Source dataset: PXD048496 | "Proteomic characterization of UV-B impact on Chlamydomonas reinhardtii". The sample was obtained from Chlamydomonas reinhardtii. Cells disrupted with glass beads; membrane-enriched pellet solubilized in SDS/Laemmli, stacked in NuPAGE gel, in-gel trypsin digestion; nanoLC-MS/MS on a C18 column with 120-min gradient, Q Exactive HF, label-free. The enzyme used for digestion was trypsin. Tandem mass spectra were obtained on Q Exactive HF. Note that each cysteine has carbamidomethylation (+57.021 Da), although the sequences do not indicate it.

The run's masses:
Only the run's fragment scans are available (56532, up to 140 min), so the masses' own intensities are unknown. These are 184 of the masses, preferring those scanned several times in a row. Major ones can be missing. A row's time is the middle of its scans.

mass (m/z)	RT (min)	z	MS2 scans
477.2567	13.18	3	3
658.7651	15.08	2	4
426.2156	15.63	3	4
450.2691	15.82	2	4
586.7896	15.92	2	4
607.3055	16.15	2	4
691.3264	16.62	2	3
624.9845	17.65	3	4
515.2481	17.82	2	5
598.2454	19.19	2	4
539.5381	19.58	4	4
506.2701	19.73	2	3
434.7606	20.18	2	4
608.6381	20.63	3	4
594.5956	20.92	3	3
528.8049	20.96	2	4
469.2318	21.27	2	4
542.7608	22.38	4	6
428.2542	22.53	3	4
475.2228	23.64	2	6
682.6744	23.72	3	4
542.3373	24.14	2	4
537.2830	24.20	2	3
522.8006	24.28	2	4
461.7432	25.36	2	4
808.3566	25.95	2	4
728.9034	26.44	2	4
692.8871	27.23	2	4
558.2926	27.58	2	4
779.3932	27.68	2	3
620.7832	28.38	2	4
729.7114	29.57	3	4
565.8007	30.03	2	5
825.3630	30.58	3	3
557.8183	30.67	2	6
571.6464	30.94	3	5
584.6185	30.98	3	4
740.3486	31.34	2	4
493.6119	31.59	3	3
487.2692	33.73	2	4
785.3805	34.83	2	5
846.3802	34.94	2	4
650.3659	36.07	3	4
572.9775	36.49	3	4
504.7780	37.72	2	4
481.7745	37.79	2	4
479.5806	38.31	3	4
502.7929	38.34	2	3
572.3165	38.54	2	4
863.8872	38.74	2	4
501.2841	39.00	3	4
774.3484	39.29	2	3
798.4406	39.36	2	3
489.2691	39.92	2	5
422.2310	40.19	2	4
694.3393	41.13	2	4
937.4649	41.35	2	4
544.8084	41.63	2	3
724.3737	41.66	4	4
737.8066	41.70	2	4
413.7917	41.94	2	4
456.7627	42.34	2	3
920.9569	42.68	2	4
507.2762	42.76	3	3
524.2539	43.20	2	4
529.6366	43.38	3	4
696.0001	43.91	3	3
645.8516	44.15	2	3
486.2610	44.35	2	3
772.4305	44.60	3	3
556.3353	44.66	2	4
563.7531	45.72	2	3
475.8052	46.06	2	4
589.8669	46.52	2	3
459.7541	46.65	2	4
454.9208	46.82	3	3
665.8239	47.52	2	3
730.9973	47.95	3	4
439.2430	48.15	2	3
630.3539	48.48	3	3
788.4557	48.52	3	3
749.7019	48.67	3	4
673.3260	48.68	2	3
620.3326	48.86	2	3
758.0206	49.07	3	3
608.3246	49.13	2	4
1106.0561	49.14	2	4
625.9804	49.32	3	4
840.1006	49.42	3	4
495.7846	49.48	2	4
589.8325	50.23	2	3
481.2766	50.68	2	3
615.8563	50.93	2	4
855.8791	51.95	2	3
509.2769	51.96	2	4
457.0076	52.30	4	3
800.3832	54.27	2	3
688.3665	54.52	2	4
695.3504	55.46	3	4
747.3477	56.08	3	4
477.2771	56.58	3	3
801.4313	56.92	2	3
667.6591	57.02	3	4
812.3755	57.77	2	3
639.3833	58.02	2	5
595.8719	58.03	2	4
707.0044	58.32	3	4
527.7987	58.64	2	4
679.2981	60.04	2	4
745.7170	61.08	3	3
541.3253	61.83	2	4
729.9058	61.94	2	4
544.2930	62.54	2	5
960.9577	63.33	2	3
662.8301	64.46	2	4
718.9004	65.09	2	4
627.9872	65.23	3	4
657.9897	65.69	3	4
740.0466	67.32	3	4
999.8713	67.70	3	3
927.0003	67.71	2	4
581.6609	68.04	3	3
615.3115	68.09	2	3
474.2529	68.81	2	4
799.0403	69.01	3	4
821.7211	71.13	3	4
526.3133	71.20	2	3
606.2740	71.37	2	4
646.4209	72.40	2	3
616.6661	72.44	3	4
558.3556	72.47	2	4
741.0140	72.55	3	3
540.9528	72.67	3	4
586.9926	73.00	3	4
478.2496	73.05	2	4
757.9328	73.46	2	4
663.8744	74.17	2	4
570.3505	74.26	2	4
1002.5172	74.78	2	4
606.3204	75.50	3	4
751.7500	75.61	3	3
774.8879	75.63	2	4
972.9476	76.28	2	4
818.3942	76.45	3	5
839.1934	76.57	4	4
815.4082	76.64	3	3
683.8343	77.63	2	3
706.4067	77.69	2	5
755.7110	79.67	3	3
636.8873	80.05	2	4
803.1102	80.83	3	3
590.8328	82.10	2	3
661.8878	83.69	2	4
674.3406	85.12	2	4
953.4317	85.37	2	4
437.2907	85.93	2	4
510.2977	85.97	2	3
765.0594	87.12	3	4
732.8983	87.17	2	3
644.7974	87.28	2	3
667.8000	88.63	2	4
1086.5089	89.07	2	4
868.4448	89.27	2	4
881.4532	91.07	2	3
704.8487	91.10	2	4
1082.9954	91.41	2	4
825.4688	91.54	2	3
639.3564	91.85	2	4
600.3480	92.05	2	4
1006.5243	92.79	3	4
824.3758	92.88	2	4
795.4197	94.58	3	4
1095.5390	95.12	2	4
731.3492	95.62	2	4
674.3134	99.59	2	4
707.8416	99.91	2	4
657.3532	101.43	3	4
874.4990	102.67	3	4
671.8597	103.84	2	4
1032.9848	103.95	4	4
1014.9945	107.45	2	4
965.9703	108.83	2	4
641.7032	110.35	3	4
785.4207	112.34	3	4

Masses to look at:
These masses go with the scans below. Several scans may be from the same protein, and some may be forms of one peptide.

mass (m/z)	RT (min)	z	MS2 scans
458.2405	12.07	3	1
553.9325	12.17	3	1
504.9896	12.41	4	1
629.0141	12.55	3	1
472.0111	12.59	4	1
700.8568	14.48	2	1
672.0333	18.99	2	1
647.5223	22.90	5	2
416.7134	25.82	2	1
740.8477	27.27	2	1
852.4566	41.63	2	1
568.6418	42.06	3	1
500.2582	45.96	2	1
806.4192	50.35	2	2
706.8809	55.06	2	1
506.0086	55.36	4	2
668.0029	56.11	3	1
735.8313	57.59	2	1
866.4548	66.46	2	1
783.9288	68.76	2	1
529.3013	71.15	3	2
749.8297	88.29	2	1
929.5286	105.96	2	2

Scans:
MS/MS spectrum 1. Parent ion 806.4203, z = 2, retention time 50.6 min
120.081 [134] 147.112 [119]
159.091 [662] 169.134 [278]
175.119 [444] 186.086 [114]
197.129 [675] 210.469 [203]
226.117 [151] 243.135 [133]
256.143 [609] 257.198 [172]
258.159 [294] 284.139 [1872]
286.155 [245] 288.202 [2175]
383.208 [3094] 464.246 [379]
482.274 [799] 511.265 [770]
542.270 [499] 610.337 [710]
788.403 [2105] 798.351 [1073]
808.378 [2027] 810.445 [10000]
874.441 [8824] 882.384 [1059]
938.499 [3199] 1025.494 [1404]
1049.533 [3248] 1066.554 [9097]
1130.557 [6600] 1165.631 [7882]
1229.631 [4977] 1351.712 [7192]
Proposed peptide: VPWVQQPNIM(+15.99)DIR (99%)
Source protein: Prohibitin (CHLRE_12g519350v5, A8J633)
Peaks accounted for: immonium W at 159.09 | a2 at 169.13 | y1 at 175.12 | b2 at 197.13 | y2 at 288.20 | b3 at 383.21 | b4 at 482.27 | int PWVQ at 511.27 | int WVQQ at 542.27 | b5 at 610.34 | y7-CH4SO at 810.45 | y7 at 874.44 | y8-CH4SO at 938.50 | y9 at 1130.56 | y10-CH4SO at 1165.63 | y10 at 1229.63 | y11-CH4SO at 1351.71

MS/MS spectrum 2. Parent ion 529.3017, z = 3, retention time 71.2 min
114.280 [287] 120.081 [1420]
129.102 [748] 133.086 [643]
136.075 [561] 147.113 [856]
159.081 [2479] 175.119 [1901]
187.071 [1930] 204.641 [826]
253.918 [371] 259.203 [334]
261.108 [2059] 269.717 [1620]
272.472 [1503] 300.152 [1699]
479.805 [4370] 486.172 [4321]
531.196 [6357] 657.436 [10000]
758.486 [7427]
Proposed peptide: DAAEVAASLTGLALKR (90%)
Source protein: protein-serine/threonine phosphatase (CHLRE_04g218150v5, A0A2K3DU16)
Peaks accounted for: y1 at 175.12 | b2 at 187.07 | y9^2+ at 479.81 | y6 at 657.44 | y7 at 758.49

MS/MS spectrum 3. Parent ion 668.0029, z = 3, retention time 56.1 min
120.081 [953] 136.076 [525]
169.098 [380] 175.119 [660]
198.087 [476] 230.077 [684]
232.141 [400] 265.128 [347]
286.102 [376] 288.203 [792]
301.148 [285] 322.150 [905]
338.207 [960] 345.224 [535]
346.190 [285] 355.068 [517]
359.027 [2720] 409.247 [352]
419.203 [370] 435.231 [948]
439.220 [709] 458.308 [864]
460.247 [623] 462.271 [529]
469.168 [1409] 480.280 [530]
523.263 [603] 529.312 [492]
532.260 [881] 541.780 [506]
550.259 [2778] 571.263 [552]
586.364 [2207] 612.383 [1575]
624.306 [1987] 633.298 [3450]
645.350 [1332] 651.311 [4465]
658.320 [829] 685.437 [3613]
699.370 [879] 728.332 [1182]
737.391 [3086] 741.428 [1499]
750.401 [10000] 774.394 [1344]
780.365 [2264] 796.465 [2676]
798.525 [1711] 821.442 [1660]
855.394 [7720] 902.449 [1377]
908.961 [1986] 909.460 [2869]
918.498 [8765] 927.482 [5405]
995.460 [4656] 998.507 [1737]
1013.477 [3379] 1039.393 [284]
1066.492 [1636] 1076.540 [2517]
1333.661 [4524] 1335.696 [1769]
Proposed peptide: (+27.99)-HVGIDTFGASAPAPTLYEK (85%)
Source protein: transketolase (CHLRE_02g080200v5, A8IAN1)
Peaks accounted for: immonium F at 120.08 | immonium Y at 136.08 | int AP at 169.10 | b2 at 265.13 | b3 at 322.15 | b8-H2O^2+ at 419.20 | b4 at 435.23 | y3 at 439.22 | int PAPTL at 480.28 | b5-H2O at 532.26 | b5 at 550.26 | b6-H2O at 633.30 | b6 at 651.31 | y6 at 750.40 | b7-H2O at 780.37 | y7 at 821.44 | b8 at 855.39 | y8 at 918.50 | b10-H2O at 995.46 | b10 at 1013.48 | b11-H2O at 1066.49 | y13-H2O at 1333.66

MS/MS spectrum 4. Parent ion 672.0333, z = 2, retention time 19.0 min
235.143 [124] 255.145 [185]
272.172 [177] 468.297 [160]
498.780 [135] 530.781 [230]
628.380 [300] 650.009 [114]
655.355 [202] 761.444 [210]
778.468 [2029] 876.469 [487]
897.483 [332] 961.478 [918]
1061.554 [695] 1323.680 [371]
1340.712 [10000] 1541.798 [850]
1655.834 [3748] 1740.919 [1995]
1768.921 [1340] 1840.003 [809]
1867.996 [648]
Proposed peptide: unknown

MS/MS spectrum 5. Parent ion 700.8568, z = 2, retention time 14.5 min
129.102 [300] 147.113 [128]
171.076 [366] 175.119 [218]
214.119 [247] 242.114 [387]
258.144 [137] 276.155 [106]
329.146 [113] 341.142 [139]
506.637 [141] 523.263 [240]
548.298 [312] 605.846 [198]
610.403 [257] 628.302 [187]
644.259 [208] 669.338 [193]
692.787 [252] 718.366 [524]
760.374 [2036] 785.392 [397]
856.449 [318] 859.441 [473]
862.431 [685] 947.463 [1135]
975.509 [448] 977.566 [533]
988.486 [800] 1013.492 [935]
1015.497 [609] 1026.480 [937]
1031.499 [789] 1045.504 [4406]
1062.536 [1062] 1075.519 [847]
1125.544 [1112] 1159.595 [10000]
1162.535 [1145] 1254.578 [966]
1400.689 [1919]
Proposed peptide: (+27.99)-AAAPSISRDEVEK (80%)
Source protein: transketolase (CHLRE_02g080200v5, A8IAN1), if the peptide is right
Peaks accounted for: y1-H2O at 129.10 | y1 at 147.11 | b2 at 171.08 | a3 at 214.12 | b3 at 242.11 | y2-H2O at 258.14 | y2 at 276.16 | y9-NH3^2+ at 523.26 | y7 at 862.43 | y8 at 975.51 | b10 at 1026.48 | y9 at 1062.54 | b11 at 1125.54 | y10 at 1159.60

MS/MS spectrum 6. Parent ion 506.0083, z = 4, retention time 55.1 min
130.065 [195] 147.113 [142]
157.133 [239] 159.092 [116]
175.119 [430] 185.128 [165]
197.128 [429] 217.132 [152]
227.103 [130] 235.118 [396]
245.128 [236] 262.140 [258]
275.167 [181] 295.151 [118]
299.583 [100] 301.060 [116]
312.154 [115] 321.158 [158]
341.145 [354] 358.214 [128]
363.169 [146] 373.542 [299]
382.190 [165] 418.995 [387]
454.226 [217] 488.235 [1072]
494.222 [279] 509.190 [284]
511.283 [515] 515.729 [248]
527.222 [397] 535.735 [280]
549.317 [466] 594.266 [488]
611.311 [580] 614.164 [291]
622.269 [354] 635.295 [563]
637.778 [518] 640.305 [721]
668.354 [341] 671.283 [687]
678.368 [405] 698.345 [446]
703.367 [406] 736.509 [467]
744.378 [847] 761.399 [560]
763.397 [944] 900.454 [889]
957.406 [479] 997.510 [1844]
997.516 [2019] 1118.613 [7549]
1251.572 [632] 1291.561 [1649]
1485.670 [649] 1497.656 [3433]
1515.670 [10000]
Proposed peptide: LPENWEAALPHFKPEDK (90%)
Source protein: transketolase (CHLRE_02g080200v5, A8IAN1)
Peaks accounted for: y1 at 147.11 | immonium W at 159.09 | y2 at 262.14 | b4 at 454.23 | y4 at 488.24 | b5 at 640.31 | y6 at 763.40 | y7 at 900.45 | y8 at 997.51

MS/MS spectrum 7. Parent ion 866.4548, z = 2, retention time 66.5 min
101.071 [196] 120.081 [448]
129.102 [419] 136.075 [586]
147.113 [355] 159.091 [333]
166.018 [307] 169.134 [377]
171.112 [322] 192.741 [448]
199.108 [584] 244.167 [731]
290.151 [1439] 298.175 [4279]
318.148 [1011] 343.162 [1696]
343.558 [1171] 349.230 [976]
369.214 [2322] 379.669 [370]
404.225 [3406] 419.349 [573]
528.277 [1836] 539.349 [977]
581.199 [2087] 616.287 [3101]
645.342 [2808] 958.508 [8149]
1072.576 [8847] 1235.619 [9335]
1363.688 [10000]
Proposed peptide: (+27.99)-AVVAQYNAEQLITQR (35%)
Source protein: Prohibitin (CHLRE_12g519350v5, A8J633), if the peptide is right
Peaks accounted for: immonium Q at 101.07 | immonium Y at 136.08 | a2 at 171.11 | b2 at 199.11 | b3 at 298.18 | b4 at 369.21 | y3 at 404.23 | y9-NH3^2+ at 528.28 | y9 at 1072.58 | y10 at 1235.62 | y11 at 1363.69

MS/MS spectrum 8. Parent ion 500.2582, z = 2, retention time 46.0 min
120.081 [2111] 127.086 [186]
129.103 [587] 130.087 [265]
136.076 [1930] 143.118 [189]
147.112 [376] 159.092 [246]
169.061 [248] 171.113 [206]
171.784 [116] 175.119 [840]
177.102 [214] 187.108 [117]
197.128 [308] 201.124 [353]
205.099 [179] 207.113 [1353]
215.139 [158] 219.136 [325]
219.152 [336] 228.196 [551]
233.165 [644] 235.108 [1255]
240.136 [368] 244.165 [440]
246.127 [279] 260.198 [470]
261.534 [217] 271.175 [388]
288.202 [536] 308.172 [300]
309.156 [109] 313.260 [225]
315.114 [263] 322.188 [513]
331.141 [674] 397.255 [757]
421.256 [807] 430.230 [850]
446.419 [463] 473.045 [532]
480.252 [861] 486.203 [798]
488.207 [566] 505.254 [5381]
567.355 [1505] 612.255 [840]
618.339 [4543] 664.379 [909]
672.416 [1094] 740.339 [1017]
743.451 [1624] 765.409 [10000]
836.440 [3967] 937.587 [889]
Proposed peptide: YAFLGCLR (99%)
Source protein: NADH-ubiquinone oxidoreductase chain 1 (ND1, P11658)
Peaks accounted for: immonium F at 120.08 | immonium Y at 136.08 | int LG-CO at 143.12 | int LG at 171.11 | y1 at 175.12 | a2 at 207.11 | b2 at 235.11 | y2-NH3 at 271.18 | y2 at 288.20 | int LGC at 331.14 | y4 at 505.25 | y5 at 618.34 | y6 at 765.41 | y7 at 836.44

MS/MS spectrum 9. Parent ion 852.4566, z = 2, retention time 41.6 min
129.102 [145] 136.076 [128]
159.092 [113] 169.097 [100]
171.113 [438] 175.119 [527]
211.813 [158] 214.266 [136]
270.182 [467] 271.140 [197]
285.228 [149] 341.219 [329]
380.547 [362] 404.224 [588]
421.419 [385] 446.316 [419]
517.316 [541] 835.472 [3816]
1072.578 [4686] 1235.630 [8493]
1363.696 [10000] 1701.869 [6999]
Proposed peptide: AVVAQYNAEQLITQR (99%)
Source protein: Prohibitin (CHLRE_12g519350v5, A8J633)
Peaks accounted for: immonium Y at 136.08 | b2 at 171.11 | y1 at 175.12 | b3 at 270.18 | b4 at 341.22 | y3 at 404.22 | y4 at 517.32 | y9 at 1072.58 | y10 at 1235.63 | y11 at 1363.70

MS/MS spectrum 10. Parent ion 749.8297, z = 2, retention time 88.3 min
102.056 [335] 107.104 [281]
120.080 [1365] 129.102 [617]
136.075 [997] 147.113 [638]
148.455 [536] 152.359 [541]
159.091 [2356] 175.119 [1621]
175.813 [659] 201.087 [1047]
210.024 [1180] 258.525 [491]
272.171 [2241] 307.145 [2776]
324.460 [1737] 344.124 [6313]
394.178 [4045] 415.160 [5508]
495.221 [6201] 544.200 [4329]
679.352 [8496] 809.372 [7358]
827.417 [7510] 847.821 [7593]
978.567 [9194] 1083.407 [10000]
Proposed peptide: (+27.99)-EWAEFEALTSCK (90%)
Source protein: transketolase (CHLRE_02g080200v5, A8IAN1)
Peaks accounted for: immonium E at 102.06 | immonium F at 120.08 | y1-H2O at 129.10 | y1 at 147.11 | immonium W at 159.09 | int AE at 201.09 | y2 at 307.15 | b2 at 344.12 | y3 at 394.18 | b3 at 415.16 | y4 at 495.22 | b4 at 544.20 | y6 at 679.35

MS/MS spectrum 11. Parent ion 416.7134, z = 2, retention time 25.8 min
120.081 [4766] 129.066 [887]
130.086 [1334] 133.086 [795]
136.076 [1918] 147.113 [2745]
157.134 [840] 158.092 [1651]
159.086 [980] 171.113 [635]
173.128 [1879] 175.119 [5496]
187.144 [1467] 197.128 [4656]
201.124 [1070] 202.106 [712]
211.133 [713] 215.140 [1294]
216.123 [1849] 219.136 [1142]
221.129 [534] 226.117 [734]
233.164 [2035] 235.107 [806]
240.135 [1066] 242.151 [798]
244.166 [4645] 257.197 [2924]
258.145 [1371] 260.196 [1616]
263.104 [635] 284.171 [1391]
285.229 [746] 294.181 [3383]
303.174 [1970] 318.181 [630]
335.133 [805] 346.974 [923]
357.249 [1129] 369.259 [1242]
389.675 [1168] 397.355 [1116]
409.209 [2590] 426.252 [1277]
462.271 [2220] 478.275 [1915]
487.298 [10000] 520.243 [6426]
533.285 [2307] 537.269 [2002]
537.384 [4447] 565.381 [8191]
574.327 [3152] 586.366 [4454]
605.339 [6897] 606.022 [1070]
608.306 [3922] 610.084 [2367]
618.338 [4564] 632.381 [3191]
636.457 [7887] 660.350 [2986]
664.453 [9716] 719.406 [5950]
Proposed peptide: unknown

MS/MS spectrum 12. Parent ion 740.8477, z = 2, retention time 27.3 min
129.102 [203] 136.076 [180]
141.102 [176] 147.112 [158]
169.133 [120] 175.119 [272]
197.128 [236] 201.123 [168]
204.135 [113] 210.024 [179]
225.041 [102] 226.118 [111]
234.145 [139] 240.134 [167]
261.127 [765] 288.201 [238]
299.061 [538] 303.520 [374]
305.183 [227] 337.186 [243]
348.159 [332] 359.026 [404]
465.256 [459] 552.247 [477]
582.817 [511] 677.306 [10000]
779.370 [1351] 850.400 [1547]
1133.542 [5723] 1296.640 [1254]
Proposed peptide: M(+15.99)LSPWAVQSCTGK (99%)
Source protein: Pherophorin domain-containing protein (CHLRE_17g710300v5, A0A2K3CPL3)
Peaks accounted for: y1-H2O at 129.10 | y1 at 147.11 | b2-CH4SO at 197.13 | y2 at 204.14 | b2 at 261.13 | y3 at 305.18 | b3 at 348.16 | y5 at 552.25 | y7 at 779.37 | y8 at 850.40 | y10 at 1133.54

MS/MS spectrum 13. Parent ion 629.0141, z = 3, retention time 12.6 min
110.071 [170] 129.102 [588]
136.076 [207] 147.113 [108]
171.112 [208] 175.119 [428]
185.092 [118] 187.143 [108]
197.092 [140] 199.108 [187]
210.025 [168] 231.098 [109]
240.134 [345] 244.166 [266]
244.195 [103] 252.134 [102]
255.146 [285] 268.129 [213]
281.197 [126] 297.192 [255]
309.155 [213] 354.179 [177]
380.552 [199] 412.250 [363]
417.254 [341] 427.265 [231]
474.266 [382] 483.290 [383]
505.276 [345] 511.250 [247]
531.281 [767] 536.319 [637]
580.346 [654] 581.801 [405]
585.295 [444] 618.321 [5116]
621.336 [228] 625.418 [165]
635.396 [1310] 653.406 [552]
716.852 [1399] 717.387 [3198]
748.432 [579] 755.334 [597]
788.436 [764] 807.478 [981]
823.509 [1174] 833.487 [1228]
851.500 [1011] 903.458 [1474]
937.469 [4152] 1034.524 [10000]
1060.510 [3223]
Proposed peptide: ARKPVTPTPGYVSSATPR (90%)
Source protein: Uncharacterized protein (CHLRE_01g004400v5, A8JG05)
Peaks accounted for: immonium Y at 136.08 | int TP-CO at 171.11 | y1 at 175.12 | int TP at 199.11 | y2-NH3 at 255.15 | b8-H2O^2+ at 417.25 | y5 at 531.28 | y6 at 618.32 | b6-H2O at 635.40 | b6 at 653.41 | y7 at 717.39 | a8 at 823.51 | b8-H2O at 833.49 | b8 at 851.50 | y9 at 937.47 | y10 at 1034.52

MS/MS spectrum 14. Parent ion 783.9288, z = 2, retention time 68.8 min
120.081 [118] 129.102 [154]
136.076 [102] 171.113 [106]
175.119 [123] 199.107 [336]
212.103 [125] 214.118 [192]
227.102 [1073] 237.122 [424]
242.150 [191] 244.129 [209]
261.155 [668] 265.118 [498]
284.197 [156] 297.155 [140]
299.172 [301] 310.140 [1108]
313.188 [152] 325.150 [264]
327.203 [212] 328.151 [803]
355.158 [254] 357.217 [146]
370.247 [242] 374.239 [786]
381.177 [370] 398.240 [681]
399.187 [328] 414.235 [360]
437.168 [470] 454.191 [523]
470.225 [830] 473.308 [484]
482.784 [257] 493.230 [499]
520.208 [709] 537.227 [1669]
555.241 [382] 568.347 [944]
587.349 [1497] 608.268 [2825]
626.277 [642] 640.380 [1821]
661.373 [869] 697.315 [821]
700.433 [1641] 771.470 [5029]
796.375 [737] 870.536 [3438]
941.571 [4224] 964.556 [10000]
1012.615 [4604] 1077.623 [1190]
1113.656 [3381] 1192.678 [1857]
Proposed peptide: (+42.01)-ANPETAAVAINVLNK (99%)
Source protein: Prohibitin (CHLRE_12g519350v5, A8J633)
Peaks accounted for: y1-H2O at 129.10 | int AV at 171.11 | int PE-CO at 199.11 | int NP at 212.10 | int NV at 214.12 | int PE at 227.10 | int AAV at 242.15 | y2-NH3 at 244.13 | y2 at 261.16 | int VAI at 284.20 | a3 at 297.16 | int AIN at 299.17 | int PET-H2O at 310.14 | int AAVA at 313.19 | b3 at 325.15 | int INV at 327.20 | int PET at 328.15 | y3-NH3 at 357.22 | y3 at 374.24 | int VAIN at 398.24 | int PETA at 399.19 | b4-NH3 at 437.17 | b4 at 454.19 | int PETAA at 470.23 | y4 at 473.31 | b5-H2O at 537.23 | b5 at 555.24 | y5 at 587.35 | b6-H2O at 608.27 | b6 at 626.28 | y13-H2O^2+ at 661.37 | b7 at 697.32 | y6 at 700.43 | y7 at 771.47 | b8 at 796.38 | y8 at 870.54 | y9 at 941.57 | y10 at 1012.62 | y11 at 1113.66

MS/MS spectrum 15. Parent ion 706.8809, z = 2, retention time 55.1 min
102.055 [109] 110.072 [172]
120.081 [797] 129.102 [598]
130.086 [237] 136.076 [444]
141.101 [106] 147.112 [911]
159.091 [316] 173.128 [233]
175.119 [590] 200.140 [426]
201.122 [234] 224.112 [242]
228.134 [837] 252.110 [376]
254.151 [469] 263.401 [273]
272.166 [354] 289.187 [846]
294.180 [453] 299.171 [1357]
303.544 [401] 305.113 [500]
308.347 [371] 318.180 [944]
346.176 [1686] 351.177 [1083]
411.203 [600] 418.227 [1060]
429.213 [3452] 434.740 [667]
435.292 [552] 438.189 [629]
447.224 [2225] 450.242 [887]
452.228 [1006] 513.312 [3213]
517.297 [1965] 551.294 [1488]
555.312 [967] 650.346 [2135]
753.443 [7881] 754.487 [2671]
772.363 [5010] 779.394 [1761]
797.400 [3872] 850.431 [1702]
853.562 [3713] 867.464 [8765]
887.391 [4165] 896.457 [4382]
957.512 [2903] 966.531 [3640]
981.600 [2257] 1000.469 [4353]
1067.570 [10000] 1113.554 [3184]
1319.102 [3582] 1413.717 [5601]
Proposed peptide: (+27.99)-FGITVNHVVEAAK (85%)
Source protein: transketolase (CHLRE_02g080200v5, A8IAN1)
Peaks accounted for: immonium E at 102.06 | immonium H at 110.07 | immonium F at 120.08 | y1-H2O at 129.10 | y1-NH3 at 130.09 | y1 at 147.11 | y2-H2O at 200.14 | y2-NH3 at 201.12 | int NH-CO at 224.11 | int NH at 252.11 | y3 at 289.19 | a3 at 318.18 | b3 at 346.18 | int VNH at 351.18 | y4 at 418.23 | b4-H2O at 429.21 | b4 at 447.22 | int VNHV at 450.24 | y5 at 517.30 | b7-H2O at 779.39 | b7 at 797.40 | y8-NH3 at 850.43 | y8 at 867.46 | b8 at 896.46 | y9 at 966.53 | y10 at 1067.57

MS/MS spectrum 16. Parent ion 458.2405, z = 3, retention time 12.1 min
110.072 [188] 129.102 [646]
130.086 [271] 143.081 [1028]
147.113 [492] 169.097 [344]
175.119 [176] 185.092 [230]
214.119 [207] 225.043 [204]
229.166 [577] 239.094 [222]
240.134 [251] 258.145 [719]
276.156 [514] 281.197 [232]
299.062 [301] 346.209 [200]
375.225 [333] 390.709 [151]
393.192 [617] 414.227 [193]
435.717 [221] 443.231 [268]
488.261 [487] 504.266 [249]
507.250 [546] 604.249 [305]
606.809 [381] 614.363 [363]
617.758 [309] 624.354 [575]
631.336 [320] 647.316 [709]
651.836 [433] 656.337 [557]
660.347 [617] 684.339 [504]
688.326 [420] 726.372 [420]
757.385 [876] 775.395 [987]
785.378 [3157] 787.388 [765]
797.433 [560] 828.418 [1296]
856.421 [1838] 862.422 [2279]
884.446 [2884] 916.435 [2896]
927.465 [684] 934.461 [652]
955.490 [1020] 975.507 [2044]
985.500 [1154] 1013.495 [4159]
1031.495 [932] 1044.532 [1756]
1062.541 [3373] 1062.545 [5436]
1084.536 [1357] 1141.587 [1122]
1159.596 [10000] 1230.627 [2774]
Proposed peptide: AAAPSISRDEVEK (99%)
Source protein: transketolase (CHLRE_02g080200v5, A8IAN1)
Peaks accounted for: y1-H2O at 129.10 | y1-NH3 at 130.09 | b2 at 143.08 | y1 at 147.11 | int AP at 169.10 | int PS at 185.09 | b3 at 214.12 | int AAP at 240.13 | y2-H2O at 258.15 | y2 at 276.16 | y3 at 375.23 | y8^2+ at 488.26 | y4 at 504.27 | y11-H2O^2+ at 606.81 | int PSISRD at 656.34 | y6-H2O at 757.39 | y6 at 775.40 | y7 at 862.42 | y8 at 975.51 | y9-H2O at 1044.53 | y9 at 1062.54 | y10-H2O at 1141.59 | y10 at 1159.60 | y11 at 1230.63

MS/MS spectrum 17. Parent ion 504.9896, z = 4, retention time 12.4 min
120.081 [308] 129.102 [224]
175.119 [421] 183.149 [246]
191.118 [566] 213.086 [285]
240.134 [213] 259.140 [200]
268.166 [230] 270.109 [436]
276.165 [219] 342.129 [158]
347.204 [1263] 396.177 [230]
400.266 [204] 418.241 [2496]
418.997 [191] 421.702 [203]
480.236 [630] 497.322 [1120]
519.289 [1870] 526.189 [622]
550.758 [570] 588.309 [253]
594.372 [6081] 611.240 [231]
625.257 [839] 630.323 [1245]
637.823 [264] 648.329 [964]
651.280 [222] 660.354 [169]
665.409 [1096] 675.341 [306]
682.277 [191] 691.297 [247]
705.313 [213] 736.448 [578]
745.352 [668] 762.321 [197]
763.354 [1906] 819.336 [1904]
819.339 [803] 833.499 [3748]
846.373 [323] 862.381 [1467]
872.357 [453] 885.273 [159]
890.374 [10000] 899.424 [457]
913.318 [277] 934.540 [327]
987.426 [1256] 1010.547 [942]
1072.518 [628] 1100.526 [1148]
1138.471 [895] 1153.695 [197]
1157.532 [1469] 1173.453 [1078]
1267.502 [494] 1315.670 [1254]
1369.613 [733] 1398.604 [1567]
Proposed peptide: ADSHDVHGAPLGPDETAATR (99%)
Source protein: transketolase (CHLRE_02g080200v5, A8IAN1)
Peaks accounted for: y1 at 175.12 | int PD at 213.09 | y2-NH3 at 259.14 | int PLG at 268.17 | int GPD at 270.11 | y2 at 276.17 | int PDE at 342.13 | y3 at 347.20 | y4 at 418.24 | y8-H2O^2+ at 421.70 | y5 at 519.29 | b5 at 526.19 | b11^2+ at 550.76 | b6 at 625.26 | y6-H2O at 630.32 | y6 at 648.33 | y7-H2O at 745.35 | b7 at 762.32 | y7 at 763.35 | b8 at 819.34 | b18-H2O^2+ at 862.38 | b9-H2O at 872.36 | b9 at 890.37 | y9-H2O at 899.42 | b10 at 987.43 | b12 at 1157.53 | b14 at 1369.61
Apparently also in the isolation window: AFQDDTPAAPPPKR/3 at m/z 504.26, with y3 at 400.27 | y4 at 497.32 | y5 at 594.37 | y6 at 665.41 | y7 at 736.45 | y8 at 833.50 | y9 at 934.54

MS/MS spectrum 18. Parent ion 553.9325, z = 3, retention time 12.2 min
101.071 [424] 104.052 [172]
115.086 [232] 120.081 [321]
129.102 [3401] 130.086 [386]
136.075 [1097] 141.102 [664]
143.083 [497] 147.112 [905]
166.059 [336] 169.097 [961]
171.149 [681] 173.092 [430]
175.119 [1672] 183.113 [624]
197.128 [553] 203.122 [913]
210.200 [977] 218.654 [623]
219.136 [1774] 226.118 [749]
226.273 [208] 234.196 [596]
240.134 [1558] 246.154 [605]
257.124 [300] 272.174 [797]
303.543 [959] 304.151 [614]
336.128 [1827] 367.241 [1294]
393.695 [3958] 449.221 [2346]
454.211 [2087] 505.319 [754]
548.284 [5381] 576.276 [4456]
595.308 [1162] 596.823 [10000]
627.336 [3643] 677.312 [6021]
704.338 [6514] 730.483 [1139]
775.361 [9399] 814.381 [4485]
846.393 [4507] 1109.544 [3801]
Proposed peptide: (-17.03)-QSHLVEHAAGAGAGSER (99%)
Source protein: BTB domain-containing protein (CHLRE_01g012200v5, A0A2K3E5K7)
Peaks accounted for: immonium Q at 101.07 | int AA-CO at 115.09 | int AA at 143.08 | y1 at 175.12 | int AGAG at 257.12 | b3 at 336.13 | b4 at 449.22 | b5 at 548.28 | y6 at 576.28 | b6 at 677.31 | y8 at 704.34 | y9 at 775.36 | b7 at 814.38 | y10 at 846.39

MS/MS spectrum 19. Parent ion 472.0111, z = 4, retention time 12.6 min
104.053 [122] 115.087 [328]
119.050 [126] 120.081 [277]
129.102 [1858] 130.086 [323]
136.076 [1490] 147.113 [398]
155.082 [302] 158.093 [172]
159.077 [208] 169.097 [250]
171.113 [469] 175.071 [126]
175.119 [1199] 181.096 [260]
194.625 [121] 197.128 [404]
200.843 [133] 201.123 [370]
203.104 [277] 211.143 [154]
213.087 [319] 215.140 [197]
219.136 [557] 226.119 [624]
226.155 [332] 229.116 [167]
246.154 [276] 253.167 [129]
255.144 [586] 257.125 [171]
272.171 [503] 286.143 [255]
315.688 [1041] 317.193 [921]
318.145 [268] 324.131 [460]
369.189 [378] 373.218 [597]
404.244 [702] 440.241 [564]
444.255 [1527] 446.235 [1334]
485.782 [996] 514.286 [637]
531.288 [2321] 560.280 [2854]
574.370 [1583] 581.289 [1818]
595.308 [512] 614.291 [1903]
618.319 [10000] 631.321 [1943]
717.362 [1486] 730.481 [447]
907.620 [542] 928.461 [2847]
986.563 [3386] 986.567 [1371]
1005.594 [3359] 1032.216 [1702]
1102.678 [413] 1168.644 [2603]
The same neutral mass as scan 13, in a different charge state and at about the same time. The peaks in common include that scan's y1, y5 and y6.
Proposed peptide: ARKPVTPTPGYVSSATPR (90%)
Source protein: Uncharacterized protein (CHLRE_01g004400v5, A8JG05)
Peaks accounted for: immonium Y at 136.08 | y1-NH3 at 158.09 | y1 at 175.12 | y2-NH3 at 255.14 | y2 at 272.17 | int PGY at 318.15 | y3 at 373.22 | y4 at 444.26 | y5 at 531.29 | y6 at 618.32 | b11 at 1168.64

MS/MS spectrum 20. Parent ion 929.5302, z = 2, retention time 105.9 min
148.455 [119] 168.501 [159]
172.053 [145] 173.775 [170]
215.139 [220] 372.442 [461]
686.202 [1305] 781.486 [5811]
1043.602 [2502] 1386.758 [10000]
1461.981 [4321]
Proposed peptide: TLGTVPFVFDPVPVLTR (90%)
Source protein: Pherophorin domain-containing protein (CHLRE_17g710300v5, A0A2K3CPL3)
Peaks accounted for: b2 at 215.14 | y7 at 781.49 | y9 at 1043.60 | y12 at 1386.76

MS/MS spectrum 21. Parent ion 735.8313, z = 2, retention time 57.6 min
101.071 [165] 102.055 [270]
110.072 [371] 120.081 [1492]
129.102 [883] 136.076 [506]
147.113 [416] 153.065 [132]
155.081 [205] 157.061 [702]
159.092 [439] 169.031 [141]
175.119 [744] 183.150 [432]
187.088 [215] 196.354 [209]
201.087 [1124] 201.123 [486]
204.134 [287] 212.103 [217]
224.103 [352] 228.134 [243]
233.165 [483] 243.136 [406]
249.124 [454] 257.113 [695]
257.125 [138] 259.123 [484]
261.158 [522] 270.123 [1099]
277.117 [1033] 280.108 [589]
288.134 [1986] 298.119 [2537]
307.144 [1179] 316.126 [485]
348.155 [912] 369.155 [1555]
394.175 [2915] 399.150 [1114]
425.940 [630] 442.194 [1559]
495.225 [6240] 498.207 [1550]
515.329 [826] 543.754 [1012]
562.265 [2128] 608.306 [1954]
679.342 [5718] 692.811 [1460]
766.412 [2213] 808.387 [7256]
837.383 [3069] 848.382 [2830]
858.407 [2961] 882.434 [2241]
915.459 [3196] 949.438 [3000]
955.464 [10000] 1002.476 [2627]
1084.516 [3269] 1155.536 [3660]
Relative to scan 10, the neutral mass is about 28.00 Da lighter. Shared peaks include scan 10's y1, y2, y3, y4 and y6. Moved by the same mass: that scan's b2 to 316.13.
Proposed peptide: EWAEFEALTSCK (99%)
Source protein: transketolase (CHLRE_02g080200v5, A8IAN1)
Peaks accounted for: a1 at 102.06 | immonium F at 120.08 | y1-H2O at 129.10 | y1 at 147.11 | immonium W at 159.09 | int AE at 201.09 | int EF-CO at 249.12 | int EF at 277.12 | a2 at 288.13 | b2-H2O at 298.12 | y2 at 307.14 | b2 at 316.13 | int AEF at 348.16 | b3-H2O at 369.16 | y3 at 394.18 | y4 at 495.23 | b4-H2O at 498.21 | y5 at 608.31 | y6 at 679.34 | y7 at 808.39 | y8 at 955.46 | y9 at 1084.52 | y10 at 1155.54

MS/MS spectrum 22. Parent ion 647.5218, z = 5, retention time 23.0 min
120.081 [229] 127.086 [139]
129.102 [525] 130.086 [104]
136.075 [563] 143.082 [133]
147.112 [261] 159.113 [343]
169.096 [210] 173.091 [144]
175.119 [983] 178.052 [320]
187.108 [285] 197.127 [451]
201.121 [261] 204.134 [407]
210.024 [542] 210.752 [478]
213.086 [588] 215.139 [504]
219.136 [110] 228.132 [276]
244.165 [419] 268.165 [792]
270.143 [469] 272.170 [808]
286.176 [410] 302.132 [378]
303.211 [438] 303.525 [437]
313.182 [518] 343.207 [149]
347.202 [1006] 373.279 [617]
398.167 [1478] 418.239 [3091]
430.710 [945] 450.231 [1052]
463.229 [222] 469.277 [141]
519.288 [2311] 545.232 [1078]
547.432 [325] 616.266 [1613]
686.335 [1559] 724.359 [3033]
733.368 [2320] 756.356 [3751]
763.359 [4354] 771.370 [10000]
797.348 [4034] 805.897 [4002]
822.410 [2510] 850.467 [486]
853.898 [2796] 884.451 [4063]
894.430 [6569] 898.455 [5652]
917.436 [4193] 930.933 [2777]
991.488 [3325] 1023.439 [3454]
Compared with scan 17, this peptide measures about 1216.64 Da heavier. Shared peaks include scan 17's y1, y3, y4, y5 and y7.
Proposed peptide: VSTLIGYGSPNKADSHDVHGAPLGPDETAATR (90%)
Source protein: transketolase (CHLRE_02g080200v5, A8IAN1)
Peaks accounted for: immonium Y at 136.08 | a2 at 159.11 | b2-H2O at 169.10 | y1 at 175.12 | b2 at 187.11 | int PLG at 268.17 | b3-H2O at 270.14 | int ETA at 302.13 | y3 at 347.20 | y4 at 418.24 | y8^2+ at 430.71 | y5 at 519.29 | y7 at 763.36 | b16-NH3^2+ at 805.90 | y9 at 917.44

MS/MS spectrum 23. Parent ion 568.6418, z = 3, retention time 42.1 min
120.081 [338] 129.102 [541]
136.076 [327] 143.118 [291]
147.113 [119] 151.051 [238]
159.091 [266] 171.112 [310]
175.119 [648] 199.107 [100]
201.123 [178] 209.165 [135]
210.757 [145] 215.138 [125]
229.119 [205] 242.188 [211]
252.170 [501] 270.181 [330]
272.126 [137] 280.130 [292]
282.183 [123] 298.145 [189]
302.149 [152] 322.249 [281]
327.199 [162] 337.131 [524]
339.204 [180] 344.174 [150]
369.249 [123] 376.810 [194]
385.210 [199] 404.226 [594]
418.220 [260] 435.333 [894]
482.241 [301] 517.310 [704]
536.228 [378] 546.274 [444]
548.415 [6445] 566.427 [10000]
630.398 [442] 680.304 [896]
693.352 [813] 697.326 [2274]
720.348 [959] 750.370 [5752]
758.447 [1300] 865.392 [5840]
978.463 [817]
The same neutral mass as scan 9, at another charge and at about the same time. Recurring here: scan 9's b2, b3, y1, y3 and y4.
Proposed peptide: AVVAQYNAEQLITQR (90%)
Source protein: Prohibitin (CHLRE_12g519350v5, A8J633)
Peaks accounted for: immonium Y at 136.08 | a2 at 143.12 | b2 at 171.11 | y1 at 175.12 | a3 at 242.19 | b3-H2O at 252.17 | b3 at 270.18 | y3 at 404.23 | y4 at 517.31 | y5 at 630.40 | y6 at 758.45

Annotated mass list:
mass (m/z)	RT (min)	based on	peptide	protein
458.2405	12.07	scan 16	AAAPSISRDEVEK	transketolase (A8IAN1)
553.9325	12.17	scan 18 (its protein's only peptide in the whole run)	(-17.03)-QSHLVEHAAGAGAGSER	BTB domain-containing protein (A0A2K3E5K7) (rests on one peptide)
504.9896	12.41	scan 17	ADSHDVHGAPLGPDETAATR	transketolase (A8IAN1)
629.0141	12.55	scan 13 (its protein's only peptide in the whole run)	ARKPVTPTPGYVSSATPR	Uncharacterized protein (A8JG05) (rests on one peptide)
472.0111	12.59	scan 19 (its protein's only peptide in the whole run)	ARKPVTPTPGYVSSATPR	Uncharacterized protein (A8JG05) (rests on one peptide)
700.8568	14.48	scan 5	(+27.99)-AAAPSISRDEVEK (uncertain)	transketolase (A8IAN1), if the peptide is right
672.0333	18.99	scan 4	unlabelled	-
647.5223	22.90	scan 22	VSTLIGYGSPNKADSHDVHGAPLGPDETAATR	transketolase (A8IAN1)
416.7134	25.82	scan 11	unlabelled	-
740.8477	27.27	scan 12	M(+15.99)LSPWAVQSCTGK	Pherophorin domain-containing protein (A0A2K3CPL3)
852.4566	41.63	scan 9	AVVAQYNAEQLITQR	Prohibitin (A8J633)
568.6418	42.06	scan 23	AVVAQYNAEQLITQR	Prohibitin (A8J633)
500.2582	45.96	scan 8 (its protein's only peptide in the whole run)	YAFLGCLR	ND1 (rests on one peptide)
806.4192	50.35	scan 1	VPWVQQPNIM(+15.99)DIR	Prohibitin (A8J633)
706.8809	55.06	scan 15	(+27.99)-FGITVNHVVEAAK	transketolase (A8IAN1)
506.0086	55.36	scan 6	LPENWEAALPHFKPEDK	transketolase (A8IAN1)
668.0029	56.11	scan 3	(+27.99)-HVGIDTFGASAPAPTLYEK	transketolase (A8IAN1)
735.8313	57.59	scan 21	EWAEFEALTSCK	transketolase (A8IAN1)
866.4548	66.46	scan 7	(+27.99)-AVVAQYNAEQLITQR (only a guess)	Prohibitin (A8J633), if the peptide is right
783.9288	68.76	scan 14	(+42.01)-ANPETAAVAINVLNK	Prohibitin (A8J633)
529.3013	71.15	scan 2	DAAEVAASLTGLALKR	protein-serine/threonine phosphatase (A0A2K3DU16)
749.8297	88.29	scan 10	(+27.99)-EWAEFEALTSCK	transketolase (A8IAN1)
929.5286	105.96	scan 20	TLGTVPFVFDPVPVLTR	Pherophorin domain-containing protein (A0A2K3CPL3)

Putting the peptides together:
- Scans 1, 9, 14 and 23: 3 peptides of Prohibitin (CHLRE_12g519350v5, A8J633). These scans cover residues 2-16, 66-78 and 137-151 of its 282 residues. Scan 7 may belong here too.
- Scans 3, 6, 10, 15, 16, 17, 21 and 22: 7 peptides of transketolase (CHLRE_02g080200v5, A8IAN1). These scans cover residues 45-57, 297-328, 376-404 and 682-713 of its 718 residues. Scan 5 may belong here too.
- Scans 12 and 20: 2 peptides of Pherophorin domain-containing protein (CHLRE_17g710300v5, A0A2K3CPL3). These scans cover residues 346-358 and 615-631 of its 763 residues.